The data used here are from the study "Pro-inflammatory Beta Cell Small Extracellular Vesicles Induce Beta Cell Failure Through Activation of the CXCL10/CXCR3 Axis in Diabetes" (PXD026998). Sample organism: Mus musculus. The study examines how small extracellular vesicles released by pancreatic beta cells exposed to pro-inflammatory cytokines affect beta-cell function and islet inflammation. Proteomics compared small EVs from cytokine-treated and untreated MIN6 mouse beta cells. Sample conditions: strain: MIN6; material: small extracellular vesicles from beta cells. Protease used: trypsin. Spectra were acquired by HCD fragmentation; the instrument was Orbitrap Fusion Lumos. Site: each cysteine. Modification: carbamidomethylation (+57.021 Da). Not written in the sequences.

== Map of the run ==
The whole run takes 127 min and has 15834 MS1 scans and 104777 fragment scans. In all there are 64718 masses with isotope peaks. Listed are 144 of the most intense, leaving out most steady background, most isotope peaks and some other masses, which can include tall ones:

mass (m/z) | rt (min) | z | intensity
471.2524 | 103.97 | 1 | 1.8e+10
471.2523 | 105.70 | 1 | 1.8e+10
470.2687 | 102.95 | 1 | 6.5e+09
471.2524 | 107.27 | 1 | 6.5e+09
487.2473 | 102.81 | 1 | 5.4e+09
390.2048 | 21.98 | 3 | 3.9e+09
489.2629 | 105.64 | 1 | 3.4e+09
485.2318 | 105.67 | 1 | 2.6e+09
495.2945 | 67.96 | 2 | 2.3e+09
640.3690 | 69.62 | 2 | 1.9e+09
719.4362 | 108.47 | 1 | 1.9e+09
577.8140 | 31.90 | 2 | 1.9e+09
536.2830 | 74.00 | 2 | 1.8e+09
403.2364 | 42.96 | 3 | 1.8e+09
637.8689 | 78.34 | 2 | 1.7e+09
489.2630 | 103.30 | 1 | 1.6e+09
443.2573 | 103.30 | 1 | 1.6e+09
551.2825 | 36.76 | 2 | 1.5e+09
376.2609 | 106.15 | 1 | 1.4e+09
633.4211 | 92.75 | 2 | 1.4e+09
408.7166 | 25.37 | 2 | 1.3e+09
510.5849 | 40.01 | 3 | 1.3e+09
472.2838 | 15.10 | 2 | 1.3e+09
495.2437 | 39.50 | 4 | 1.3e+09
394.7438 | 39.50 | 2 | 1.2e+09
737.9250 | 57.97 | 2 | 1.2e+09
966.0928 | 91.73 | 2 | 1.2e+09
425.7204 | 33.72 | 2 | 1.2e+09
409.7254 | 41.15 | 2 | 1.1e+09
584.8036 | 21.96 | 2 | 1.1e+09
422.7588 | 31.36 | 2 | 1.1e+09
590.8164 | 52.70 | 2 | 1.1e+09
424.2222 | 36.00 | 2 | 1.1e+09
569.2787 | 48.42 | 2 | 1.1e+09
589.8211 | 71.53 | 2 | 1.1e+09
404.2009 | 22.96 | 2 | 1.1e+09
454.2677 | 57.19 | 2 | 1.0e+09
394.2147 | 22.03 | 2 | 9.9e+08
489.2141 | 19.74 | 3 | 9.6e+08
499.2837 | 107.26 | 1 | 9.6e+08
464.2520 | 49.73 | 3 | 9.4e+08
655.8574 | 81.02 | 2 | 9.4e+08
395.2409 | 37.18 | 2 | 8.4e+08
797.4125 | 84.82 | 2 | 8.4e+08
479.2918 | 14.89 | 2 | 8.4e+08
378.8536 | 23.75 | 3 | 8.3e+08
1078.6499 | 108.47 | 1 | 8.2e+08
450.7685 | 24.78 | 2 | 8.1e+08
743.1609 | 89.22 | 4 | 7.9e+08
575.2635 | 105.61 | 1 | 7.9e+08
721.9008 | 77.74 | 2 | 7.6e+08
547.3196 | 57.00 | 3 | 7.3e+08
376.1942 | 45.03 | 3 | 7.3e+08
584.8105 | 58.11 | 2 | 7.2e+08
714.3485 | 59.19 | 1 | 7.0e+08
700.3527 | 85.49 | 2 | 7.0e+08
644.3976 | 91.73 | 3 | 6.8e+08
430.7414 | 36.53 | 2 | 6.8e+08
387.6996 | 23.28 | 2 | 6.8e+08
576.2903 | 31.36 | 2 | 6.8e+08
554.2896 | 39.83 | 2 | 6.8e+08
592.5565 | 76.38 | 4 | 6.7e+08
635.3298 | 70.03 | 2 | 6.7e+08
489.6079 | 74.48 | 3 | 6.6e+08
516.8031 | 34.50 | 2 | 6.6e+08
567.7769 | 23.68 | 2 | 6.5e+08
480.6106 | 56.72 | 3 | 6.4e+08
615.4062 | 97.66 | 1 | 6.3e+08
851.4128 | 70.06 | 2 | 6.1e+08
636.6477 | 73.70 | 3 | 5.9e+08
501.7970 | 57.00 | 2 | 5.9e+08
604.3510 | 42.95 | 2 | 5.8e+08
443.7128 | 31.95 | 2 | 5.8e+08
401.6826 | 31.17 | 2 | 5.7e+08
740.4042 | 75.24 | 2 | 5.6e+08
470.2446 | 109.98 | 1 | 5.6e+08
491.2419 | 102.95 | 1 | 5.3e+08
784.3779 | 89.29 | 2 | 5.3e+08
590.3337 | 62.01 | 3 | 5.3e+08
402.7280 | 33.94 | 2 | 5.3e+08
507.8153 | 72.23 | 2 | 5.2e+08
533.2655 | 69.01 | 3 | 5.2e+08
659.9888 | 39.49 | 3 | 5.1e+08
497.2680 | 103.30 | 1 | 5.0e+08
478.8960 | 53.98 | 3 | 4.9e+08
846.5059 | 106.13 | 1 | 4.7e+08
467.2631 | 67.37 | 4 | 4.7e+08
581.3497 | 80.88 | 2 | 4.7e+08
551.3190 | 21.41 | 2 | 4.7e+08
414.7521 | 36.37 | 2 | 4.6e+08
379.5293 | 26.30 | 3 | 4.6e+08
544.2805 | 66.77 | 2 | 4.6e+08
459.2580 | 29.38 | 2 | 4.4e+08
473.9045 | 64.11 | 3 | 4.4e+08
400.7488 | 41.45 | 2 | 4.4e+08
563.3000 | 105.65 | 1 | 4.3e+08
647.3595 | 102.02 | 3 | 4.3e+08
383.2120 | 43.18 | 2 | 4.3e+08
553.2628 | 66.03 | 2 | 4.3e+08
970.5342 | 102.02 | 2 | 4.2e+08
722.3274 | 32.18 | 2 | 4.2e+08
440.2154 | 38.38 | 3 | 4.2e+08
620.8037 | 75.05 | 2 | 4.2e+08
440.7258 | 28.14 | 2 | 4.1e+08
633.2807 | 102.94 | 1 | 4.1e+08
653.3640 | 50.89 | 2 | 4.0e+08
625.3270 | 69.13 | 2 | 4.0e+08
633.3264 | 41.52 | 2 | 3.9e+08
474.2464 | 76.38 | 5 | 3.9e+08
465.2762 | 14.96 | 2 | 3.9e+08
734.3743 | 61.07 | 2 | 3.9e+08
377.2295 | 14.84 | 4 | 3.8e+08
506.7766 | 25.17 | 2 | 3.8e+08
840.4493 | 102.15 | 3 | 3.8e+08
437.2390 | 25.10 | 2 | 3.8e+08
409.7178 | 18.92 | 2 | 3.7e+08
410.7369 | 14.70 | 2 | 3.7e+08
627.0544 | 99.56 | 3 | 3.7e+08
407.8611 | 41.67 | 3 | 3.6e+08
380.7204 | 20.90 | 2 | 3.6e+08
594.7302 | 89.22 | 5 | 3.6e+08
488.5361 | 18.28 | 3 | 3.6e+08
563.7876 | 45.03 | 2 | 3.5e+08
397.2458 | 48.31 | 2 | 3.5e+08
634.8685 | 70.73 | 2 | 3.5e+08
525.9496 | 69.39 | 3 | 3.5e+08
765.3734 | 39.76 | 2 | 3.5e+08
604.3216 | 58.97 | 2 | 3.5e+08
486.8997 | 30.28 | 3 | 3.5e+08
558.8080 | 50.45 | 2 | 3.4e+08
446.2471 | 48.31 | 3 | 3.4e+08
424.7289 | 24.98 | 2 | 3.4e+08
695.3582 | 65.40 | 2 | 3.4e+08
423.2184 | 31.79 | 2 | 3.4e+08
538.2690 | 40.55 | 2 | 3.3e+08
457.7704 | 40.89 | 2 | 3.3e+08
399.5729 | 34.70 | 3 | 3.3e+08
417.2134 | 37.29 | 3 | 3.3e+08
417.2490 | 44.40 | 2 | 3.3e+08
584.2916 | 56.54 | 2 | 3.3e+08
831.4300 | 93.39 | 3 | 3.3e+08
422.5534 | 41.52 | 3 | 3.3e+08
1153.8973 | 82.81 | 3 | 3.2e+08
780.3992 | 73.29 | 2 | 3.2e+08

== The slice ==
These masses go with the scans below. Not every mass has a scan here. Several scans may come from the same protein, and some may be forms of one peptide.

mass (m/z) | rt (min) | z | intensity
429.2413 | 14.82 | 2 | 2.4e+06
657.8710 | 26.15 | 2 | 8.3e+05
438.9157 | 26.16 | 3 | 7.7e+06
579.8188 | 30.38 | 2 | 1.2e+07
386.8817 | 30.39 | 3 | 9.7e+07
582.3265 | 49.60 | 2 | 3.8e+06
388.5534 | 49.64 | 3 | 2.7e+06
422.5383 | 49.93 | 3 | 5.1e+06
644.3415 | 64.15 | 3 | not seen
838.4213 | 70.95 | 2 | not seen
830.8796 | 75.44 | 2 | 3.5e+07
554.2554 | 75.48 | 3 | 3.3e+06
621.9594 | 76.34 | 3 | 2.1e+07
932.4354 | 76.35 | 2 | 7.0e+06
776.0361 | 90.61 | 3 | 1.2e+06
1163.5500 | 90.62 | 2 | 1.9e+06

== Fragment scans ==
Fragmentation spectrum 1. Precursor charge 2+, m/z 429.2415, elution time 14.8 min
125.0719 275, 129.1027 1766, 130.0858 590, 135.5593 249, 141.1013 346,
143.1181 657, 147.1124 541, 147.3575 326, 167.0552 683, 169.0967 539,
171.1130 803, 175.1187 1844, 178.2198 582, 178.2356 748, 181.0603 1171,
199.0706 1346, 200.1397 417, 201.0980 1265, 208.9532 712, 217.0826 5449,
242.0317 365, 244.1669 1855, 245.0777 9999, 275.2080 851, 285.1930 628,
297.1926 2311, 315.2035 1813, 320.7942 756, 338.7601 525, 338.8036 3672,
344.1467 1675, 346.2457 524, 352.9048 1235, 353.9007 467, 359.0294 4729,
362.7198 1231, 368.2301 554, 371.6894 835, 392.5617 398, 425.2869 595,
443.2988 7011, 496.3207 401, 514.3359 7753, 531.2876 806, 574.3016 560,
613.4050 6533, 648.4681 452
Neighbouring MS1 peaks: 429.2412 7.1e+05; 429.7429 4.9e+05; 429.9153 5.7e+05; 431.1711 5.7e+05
Peak labels: 147.11 [y1] | 275.21 [y2] | 346.25 [y3] | 443.30 [y4] | 514.34 [y5] | 613.41 [y6] | 245.08 [b2] | 344.15 [b3] | 129.10 [y1-H2O] | 130.09 [y1-NH3] | 425.29 [y4-H2O] | 362.72 [y7-H2O 2+] | 217.08 [a2] | 141.10 [int AP-CO] | 143.12 [int VA-CO] | 169.10 [int AP] | 171.11 [int VA] | 200.14 [int AK] | 297.19 [int PAK] | 368.23 [int APAK]
Peptide call: DEVAPAKK
Confidence: 0.99

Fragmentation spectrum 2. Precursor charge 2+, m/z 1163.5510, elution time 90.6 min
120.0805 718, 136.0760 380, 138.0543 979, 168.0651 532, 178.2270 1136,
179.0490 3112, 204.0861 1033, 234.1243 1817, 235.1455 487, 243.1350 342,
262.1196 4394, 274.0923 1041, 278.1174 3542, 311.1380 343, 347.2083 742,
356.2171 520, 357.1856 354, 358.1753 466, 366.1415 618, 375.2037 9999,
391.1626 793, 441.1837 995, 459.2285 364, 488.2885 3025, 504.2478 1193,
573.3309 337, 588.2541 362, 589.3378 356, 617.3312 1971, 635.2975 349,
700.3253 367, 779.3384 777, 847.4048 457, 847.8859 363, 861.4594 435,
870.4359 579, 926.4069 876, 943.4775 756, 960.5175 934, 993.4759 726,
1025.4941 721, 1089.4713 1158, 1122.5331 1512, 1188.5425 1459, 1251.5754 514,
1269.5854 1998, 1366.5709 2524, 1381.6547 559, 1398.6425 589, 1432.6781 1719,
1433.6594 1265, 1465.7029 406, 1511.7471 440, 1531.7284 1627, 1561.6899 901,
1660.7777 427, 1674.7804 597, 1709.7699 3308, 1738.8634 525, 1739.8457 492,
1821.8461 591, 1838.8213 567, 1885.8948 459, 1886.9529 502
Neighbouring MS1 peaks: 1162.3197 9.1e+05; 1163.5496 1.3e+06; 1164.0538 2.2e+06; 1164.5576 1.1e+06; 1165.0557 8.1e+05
Peak labels: 179.05 [y1] | 278.12 [y2] | 441.18 [y3] | 588.25 [y4] | 1366.57 [y11] | 1709.77 [y14] | 1838.82 [y15] | 262.12 [b2] | 375.20 [b3] | 488.29 [b4] | 617.33 [b5] | 861.46 [b7] | 960.52 [b8] | 1738.86 [b15] | 1885.89 [b16] | 943.48 [b16 2+] | 357.19 [b3-H2O] | 358.18 [b3-NH3] | 234.12 [a2] | 347.21 [a3] | 589.34 [a5] | 243.14 [int IE] | 311.14 [int FY] | 356.22 [int LIE] | 120.08 [imm F] | 136.08 [imm Y]
Peptide call: NFLIEPFVPHSQAEEFYVC
Confidence: 0.99

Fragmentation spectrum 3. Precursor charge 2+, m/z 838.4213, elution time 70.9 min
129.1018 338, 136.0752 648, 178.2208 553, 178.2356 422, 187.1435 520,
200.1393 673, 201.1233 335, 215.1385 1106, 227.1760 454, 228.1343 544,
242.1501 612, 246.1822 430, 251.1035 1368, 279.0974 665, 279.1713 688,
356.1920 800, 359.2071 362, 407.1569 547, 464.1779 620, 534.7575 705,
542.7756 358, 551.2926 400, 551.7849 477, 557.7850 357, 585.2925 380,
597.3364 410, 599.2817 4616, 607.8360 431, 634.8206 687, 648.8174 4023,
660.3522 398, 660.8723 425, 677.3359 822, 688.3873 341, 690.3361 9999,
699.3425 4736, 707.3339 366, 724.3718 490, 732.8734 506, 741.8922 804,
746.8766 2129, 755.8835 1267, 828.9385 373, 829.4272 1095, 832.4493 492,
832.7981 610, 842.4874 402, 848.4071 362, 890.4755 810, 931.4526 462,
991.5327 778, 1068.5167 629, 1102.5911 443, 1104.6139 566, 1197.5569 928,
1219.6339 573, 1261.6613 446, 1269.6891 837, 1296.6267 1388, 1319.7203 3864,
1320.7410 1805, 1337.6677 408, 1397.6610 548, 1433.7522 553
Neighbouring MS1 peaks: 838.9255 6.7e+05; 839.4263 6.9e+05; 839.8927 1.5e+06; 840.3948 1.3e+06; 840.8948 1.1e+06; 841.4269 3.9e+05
Peak labels: 279.17 [y2] | 1269.69 [y11] | 279.10 [b2] | 407.16 [b3] | 464.18 [b4] | 931.45 [b8] | 1068.52 [b9] | 534.76 [b9 2+] | 1197.56 [b10] | 599.28 [b10 2+] | 1296.63 [b11] | 648.82 [b11 2+] | 1397.66 [b12] | 699.34 [b12 2+] | 755.88 [b13 2+] | 690.34 [b12-H2O 2+] | 746.88 [b13-H2O 2+] | 251.10 [a2] | 187.14 [int TI-CO] | 201.12 [int VT] | 215.14 [int TI] | 136.08 [imm Y]
Peptide call: DYQGPLKEHEVTIF
Confidence: 0.99

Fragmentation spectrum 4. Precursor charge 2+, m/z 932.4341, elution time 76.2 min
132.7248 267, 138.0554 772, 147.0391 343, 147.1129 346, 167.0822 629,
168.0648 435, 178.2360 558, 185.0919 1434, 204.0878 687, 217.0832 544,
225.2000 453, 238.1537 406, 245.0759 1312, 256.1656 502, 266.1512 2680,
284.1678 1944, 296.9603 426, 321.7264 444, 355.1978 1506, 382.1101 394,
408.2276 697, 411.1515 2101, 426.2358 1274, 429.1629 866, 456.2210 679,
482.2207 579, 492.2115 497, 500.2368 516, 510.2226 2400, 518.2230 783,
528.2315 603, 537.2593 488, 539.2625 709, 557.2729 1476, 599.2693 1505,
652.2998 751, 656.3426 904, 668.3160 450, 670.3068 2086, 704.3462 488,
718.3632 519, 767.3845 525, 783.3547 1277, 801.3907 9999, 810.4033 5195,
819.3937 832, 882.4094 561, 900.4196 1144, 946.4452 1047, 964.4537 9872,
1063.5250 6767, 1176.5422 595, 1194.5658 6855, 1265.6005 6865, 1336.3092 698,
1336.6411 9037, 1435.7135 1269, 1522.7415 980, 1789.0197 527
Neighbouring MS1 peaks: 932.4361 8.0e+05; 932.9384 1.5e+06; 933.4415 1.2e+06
Peak labels: 147.11 [y1] | 456.22 [y4] | 557.27 [y5] | 704.35 [y6] | 801.39 [y7] | 964.45 [y8] | 1063.53 [y9] | 1194.57 [y10] | 1265.60 [y11] | 1336.64 [y12] | 1435.71 [y13] | 718.36 [y13 2+] | 1522.74 [y14] | 810.40 [y15 2+] | 245.08 [b2] | 429.16 [b4] | 528.23 [b5] | 599.27 [b6] | 670.31 [b7] | 900.42 [b9] | 539.26 [y5-H2O] | 946.45 [y8-H2O] | 1176.54 [y10-H2O] | 411.15 [b4-H2O] | 510.22 [b5-H2O] | 652.30 [b7-H2O] | 882.41 [b9-H2O] | 217.08 [a2] | 500.24 [a5] | 167.08 [int PS-H2O] | 185.09 [int PS] | 355.20 [int PSVA] | 426.24 [int PSVAA] | 518.22 [int PFTGD]
Peptide call: DEPSVAAMVYPFTGDHK
Confidence: 0.99

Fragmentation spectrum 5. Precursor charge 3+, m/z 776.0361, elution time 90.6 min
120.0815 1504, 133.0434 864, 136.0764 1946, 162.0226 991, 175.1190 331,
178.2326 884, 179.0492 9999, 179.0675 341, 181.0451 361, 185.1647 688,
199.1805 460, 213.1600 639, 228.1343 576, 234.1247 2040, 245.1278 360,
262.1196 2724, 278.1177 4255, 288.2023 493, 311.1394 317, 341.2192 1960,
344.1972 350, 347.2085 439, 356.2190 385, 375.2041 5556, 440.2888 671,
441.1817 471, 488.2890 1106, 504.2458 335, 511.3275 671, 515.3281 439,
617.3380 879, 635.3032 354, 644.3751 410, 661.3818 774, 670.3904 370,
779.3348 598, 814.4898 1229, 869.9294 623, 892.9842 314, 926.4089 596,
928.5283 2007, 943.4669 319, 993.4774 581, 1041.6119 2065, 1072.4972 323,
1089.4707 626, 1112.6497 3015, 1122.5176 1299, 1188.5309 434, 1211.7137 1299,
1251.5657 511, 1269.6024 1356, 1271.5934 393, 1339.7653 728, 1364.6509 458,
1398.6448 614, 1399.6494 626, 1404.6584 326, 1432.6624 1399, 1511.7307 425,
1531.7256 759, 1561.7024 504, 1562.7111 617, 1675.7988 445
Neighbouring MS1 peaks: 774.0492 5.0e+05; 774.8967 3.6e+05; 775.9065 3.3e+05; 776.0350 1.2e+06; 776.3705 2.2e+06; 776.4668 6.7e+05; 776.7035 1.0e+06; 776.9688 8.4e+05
The same neutral mass as scan 2, at another charge and at about the same time. Recurring here: scan 2's b2, b3, b4, b5, b16 2+, y1, y2 and y3.
Peak labels: 179.05 [y1] | 278.12 [y2] | 441.18 [y3] | 262.12 [b2] | 375.20 [b3] | 488.29 [b4] | 617.34 [b5] | 869.93 [b15 2+] | 943.47 [b16 2+] | 234.12 [a2] | 347.21 [a3] | 245.13 [int PF] | 311.14 [int FY] | 344.20 [int PFV] | 356.22 [int LIE] | 120.08 [imm F] | 133.04 [imm C(cam)] | 136.08 [imm Y]
Peptide call: NFLIEPFVPHSQAEEFYVC
Confidence: 0.90

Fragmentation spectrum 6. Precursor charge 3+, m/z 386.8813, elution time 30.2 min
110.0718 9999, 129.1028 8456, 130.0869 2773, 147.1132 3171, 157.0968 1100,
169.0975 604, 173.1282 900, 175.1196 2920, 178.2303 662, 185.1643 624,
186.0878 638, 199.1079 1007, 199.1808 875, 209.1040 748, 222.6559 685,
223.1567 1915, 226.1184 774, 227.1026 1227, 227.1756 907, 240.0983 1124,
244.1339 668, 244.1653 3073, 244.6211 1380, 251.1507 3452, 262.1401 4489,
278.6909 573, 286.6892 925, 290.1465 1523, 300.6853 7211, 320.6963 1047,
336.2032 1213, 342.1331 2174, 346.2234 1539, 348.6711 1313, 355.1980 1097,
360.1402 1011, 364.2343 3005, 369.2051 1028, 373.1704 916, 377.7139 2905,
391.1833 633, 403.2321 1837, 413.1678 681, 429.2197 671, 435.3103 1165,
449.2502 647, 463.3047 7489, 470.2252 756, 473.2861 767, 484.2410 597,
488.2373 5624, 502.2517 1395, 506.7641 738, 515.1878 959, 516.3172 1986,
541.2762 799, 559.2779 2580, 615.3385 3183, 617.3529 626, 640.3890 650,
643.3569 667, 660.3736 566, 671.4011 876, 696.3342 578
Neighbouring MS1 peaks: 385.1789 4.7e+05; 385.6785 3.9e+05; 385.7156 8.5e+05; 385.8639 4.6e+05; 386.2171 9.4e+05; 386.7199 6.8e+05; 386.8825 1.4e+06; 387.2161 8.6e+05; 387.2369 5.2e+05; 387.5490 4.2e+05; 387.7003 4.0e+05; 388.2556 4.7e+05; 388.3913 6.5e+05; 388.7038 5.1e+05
Peak labels: 147.11 [y1] | 262.14 [y2] | 391.18 [y3] | 488.24 [y4] | 244.62 [y4 2+] | 559.28 [y5] | 696.33 [y6] | 348.67 [y6 2+] | 251.15 [b2] | 364.23 [b3] | 463.30 [b4] | 300.69 [b5 2+] | 671.40 [b6] | 336.20 [b6 2+] | 449.25 [b8 2+] | 506.76 [b9 2+] | 129.10 [y1-H2O] | 130.09 [y1-NH3] | 244.13 [y2-H2O] | 373.17 [y3-H2O] | 470.23 [y4-H2O] | 346.22 [b3-H2O] | 223.16 [a2] | 435.31 [a4] | 169.10 [int AP] | 199.11 [int PE-CO] | 199.18 [int LL-CO] | 209.10 [int HA] | 227.10 [int PE] | 227.18 [int LL] | 342.13 [int PED] | 413.17 [int APED] | 110.07 [imm H]
Peptide call: HLLVHAPEDK
Confidence: 0.99

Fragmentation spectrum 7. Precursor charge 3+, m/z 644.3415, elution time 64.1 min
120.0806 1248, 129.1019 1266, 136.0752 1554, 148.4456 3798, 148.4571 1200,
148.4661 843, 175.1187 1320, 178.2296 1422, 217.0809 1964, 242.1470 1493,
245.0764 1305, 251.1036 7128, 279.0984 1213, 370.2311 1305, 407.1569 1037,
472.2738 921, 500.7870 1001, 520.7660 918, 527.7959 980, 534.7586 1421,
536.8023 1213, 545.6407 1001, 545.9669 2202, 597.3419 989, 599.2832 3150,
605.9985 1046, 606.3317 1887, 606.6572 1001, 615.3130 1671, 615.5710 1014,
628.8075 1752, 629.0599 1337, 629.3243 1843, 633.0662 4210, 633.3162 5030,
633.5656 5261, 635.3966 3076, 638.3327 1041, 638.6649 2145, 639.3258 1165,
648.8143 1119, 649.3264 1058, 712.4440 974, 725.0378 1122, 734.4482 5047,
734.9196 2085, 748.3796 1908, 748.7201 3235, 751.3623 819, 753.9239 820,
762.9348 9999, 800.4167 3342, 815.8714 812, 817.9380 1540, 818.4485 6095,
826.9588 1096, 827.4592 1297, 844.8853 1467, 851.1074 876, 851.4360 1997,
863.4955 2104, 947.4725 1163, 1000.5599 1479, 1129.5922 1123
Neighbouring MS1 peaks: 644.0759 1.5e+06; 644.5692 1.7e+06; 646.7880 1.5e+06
Compared with scan 3, the neutral mass is about 255.17 Da heavier. Shared peaks include that scan's b2, b3, b9 2+, b10 2+ and b11 2+.
Peak labels: 175.12 [y1] | 635.40 [y5] | 734.45 [y6] | 863.50 [y7] | 1000.56 [y8] | 500.79 [y8 2+] | 1129.59 [y9] | 762.93 [y13 2+] | 826.96 [y14 2+] | 606.00 [y15 3+] | 279.10 [b2] | 407.16 [b3] | 534.76 [b9 2+] | 599.28 [b10 2+] | 648.81 [b11 2+] | 753.92 [y13-H2O 2+] | 817.94 [y14-H2O 2+] | 818.45 [y14-NH3 2+] | 251.10 [a2] | 638.33 [prec-H2O 3+] | 638.66 [prec-NH3 3+] | 120.08 [imm F] | 136.08 [imm Y] | 606.33 [y15 3+ M+1] | 827.46 [y14 2+ M+1]
Peptide call: DYQGPLKEHEVTIFVR
Confidence: 0.99

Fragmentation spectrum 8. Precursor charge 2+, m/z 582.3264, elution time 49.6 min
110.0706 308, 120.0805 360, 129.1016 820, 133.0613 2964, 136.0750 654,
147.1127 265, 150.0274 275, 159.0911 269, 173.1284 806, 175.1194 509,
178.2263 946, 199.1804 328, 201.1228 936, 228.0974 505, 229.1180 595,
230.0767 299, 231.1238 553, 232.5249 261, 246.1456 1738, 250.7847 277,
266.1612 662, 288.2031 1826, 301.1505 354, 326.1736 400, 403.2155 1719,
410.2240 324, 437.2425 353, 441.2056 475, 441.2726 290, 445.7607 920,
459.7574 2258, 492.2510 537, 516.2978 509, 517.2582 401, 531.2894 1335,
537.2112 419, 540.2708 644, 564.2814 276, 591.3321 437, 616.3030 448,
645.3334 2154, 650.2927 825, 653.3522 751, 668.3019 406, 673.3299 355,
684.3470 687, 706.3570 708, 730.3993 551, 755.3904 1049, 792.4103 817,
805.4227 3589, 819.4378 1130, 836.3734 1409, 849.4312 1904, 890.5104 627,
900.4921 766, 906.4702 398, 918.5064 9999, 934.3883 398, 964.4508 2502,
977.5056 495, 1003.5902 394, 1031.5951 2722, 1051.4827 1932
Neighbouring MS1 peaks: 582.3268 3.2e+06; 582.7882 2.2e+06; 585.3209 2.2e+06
Peak labels: 133.06 [y1] | 246.15 [y2] | 266.16 [b2] | 492.25 [b4] | 591.33 [b5] | 706.36 [b6] | 805.42 [b7] | 403.22 [b7 2+] | 918.51 [b8] | 459.76 [b8 2+] | 1031.60 [b9] | 516.30 [b9 2+] | 229.12 [y2-NH3] | 441.27 [y4-NH3] | 900.49 [b8-H2O] | 890.51 [a8] | 1003.59 [a9] | 326.17 [int PEV] | 540.27 [int PEVDV] | 653.35 [int PEVDVL] | 110.07 [imm H]
Peptide call: KHPEVDVLIN
Confidence: 0.99

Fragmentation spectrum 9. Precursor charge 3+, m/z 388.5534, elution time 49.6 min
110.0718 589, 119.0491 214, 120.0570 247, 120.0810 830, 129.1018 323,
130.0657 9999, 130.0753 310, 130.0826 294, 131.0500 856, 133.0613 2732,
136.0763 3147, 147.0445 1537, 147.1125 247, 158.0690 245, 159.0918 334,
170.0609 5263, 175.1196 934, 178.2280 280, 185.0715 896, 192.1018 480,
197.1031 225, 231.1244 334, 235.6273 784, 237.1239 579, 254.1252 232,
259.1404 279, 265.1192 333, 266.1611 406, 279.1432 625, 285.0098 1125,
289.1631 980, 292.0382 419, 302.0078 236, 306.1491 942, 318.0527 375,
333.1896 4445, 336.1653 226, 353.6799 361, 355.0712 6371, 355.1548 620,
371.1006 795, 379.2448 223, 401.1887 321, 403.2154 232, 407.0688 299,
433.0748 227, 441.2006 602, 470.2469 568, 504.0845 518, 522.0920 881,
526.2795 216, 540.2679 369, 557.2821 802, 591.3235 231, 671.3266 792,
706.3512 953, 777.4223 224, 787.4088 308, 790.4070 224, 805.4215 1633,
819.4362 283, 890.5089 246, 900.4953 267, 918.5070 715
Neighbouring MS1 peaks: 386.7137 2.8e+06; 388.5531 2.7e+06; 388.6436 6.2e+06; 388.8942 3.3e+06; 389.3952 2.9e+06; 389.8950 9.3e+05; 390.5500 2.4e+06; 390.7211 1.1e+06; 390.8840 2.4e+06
The same neutral mass as scan 8, in a different charge state and at about the same time. Shared peaks include that scan's b2, b5, b6, b7, b7 2+, b8 and y1.
Peak labels: 133.06 [y1] | 266.16 [b2] | 591.32 [b5] | 706.35 [b6] | 353.68 [b6 2+] | 805.42 [b7] | 403.22 [b7 2+] | 918.51 [b8] | 787.41 [b7-H2O] | 900.50 [b8-H2O] | 777.42 [a7] | 890.51 [a8] | 110.07 [imm H]
Peptide call: KHPEVDVLIN
Confidence: 0.85

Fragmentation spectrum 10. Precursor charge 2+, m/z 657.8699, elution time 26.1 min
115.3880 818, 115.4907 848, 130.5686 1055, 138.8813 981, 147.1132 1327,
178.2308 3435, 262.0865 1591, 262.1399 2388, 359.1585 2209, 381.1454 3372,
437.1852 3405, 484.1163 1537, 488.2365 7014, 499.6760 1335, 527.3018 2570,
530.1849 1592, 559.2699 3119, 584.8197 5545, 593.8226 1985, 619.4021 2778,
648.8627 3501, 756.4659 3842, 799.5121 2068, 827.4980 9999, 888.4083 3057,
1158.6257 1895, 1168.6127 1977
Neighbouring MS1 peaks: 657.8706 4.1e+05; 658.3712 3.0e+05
Against scan 6, the neutral mass is about 156.10 Da heavier. Recurring here: scan 6's y1, y2, y4 and y5. Shifted by that mass, divided by the ion's charge: scan 6's b4 to 619.40 (b5 here), b6 to 827.50 (b7 here), b8 2+ to 527.30 (b9 2+ here), b9 2+ to 584.82 (b10 2+ here).
Peak labels: 147.11 [y1] | 262.14 [y2] | 488.24 [y4] | 559.27 [y5] | 1158.63 [y10] | 619.40 [b5] | 756.47 [b6] | 827.50 [b7] | 527.30 [b9 2+] | 1168.61 [b10] | 584.82 [b10 2+] | 648.86 [prec-H2O 2+]
Peptide call: RHLLVHAPEDK
Confidence: 0.99

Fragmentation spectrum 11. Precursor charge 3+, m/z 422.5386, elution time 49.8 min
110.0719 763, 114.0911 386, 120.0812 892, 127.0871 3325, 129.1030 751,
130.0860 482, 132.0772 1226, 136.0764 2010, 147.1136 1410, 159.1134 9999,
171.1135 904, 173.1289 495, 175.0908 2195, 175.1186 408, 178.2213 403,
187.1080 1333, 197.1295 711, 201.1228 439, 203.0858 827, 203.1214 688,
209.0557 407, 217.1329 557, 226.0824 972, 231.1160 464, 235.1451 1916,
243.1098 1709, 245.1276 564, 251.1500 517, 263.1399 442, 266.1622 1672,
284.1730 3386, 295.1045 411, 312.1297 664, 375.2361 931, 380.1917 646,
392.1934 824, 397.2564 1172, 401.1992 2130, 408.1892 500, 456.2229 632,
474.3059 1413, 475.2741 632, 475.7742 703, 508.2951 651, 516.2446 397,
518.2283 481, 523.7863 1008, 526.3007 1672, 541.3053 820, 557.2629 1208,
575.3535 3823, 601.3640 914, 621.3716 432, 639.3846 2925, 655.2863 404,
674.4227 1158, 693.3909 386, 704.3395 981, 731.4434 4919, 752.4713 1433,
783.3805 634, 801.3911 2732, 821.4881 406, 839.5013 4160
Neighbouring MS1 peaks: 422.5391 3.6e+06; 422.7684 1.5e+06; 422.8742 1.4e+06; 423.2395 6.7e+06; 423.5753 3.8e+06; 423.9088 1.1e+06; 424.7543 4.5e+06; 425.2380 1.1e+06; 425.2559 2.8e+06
Relative to scan 4, the neutral mass is about 598.26 Da lighter. Recurring here: that scan's y1, y4, y6 and y7.
Peak labels: 147.11 [y1] | 284.17 [y2] | 456.22 [y4] | 704.34 [y6] | 801.39 [y7] | 401.20 [y7 2+] | 203.09 [b2] | 129.10 [y1-H2O] | 130.09 [y1-NH3] | 266.16 [y2-H2O] | 783.38 [y7-H2O] | 392.19 [y7-H2O 2+] | 175.09 [a2] | 518.23 [int PFTGD] | 655.29 [int PFTGDH] | 110.07 [imm H] | 120.08 [imm F] | 136.08 [imm Y]
Peptide call: AMVYPFTGDHK
Confidence: 0.99

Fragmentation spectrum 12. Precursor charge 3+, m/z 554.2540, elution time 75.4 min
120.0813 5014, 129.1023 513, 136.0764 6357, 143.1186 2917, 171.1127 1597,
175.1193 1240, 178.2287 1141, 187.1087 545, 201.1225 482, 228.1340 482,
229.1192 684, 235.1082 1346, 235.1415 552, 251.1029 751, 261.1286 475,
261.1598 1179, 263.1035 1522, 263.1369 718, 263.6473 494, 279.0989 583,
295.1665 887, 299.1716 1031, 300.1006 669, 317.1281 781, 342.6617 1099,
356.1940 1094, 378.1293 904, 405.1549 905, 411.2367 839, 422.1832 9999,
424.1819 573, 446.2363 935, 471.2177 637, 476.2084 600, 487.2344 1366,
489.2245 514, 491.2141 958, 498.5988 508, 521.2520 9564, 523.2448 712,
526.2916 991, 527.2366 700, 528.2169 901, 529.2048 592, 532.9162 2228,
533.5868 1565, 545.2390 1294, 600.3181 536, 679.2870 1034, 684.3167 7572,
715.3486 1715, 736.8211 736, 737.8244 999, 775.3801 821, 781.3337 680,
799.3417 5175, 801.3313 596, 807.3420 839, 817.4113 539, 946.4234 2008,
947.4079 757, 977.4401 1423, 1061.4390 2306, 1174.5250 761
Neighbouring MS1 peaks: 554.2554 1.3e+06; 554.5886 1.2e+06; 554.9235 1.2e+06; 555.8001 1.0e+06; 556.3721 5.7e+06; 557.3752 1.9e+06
Peak labels: 175.12 [y1] | 422.18 [y3] | 521.25 [y4] | 261.13 [y4 2+] | 684.32 [y5] | 342.66 [y5 2+] | 799.34 [y6] | 1061.44 [y8] | 1174.53 [y9] | 171.11 [b2] | 299.17 [b3] | 356.19 [b4] | 487.23 [b5] | 600.32 [b6] | 715.35 [b7] | 977.44 [b9] | 405.15 [y3-NH3] | 781.33 [y6-H2O] | 736.82 [y12-H2O 2+] | 143.12 [a2] | 201.12 [int LD-CO] | 228.13 [int VQ] | 229.12 [int LD] | 235.11 [int DF-CO] | 251.10 [int DY-CO] | 263.10 [int DF] | 279.10 [int DY] | 317.13 [int QGM] | 378.13 [int DFD] | 491.21 [int LDFD] | 120.08 [imm F] | 136.08 [imm Y]
Peptide call: AVQGMLDFDYVCSR
Confidence: 0.99

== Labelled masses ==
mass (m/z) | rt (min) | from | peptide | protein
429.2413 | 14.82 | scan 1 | DEVAPAKK | Acly
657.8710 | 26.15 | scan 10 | RHLLVHAPEDK | Acly
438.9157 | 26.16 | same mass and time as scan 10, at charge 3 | RHLLVHAPEDK | Acly
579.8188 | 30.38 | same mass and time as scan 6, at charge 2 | HLLVHAPEDK | Acly
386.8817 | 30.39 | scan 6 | HLLVHAPEDK | Acly
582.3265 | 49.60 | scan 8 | KHPEVDVLIN | Acly
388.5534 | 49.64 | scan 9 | KHPEVDVLIN | Acly
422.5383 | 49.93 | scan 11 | AMVYPFTGDHK | Acly
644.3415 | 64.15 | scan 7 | DYQGPLKEHEVTIFVR | Acly
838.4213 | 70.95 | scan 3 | DYQGPLKEHEVTIF | Acly
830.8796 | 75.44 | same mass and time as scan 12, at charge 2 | AVQGMLDFDYVCSR | Acly
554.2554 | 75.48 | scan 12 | AVQGMLDFDYVCSR | Acly
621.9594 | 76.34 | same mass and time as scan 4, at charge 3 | DEPSVAAMVYPFTGDHK | Acly
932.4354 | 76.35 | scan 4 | DEPSVAAMVYPFTGDHK | Acly
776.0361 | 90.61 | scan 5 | NFLIEPFVPHSQAEEFYVC | Acly
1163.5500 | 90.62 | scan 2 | NFLIEPFVPHSQAEEFYVC | Acly

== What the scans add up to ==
- Scans 1, 2, 3, 4, 5, 6, 7, 8, 9, 10, 11 and 12: 10 peptides of ATP-citrate synthase (Acly, Q91V92). These scans cover residues 104-122, 167-177, 363-378, 462-469, 498-528 and 552-561 of its 1091 residues.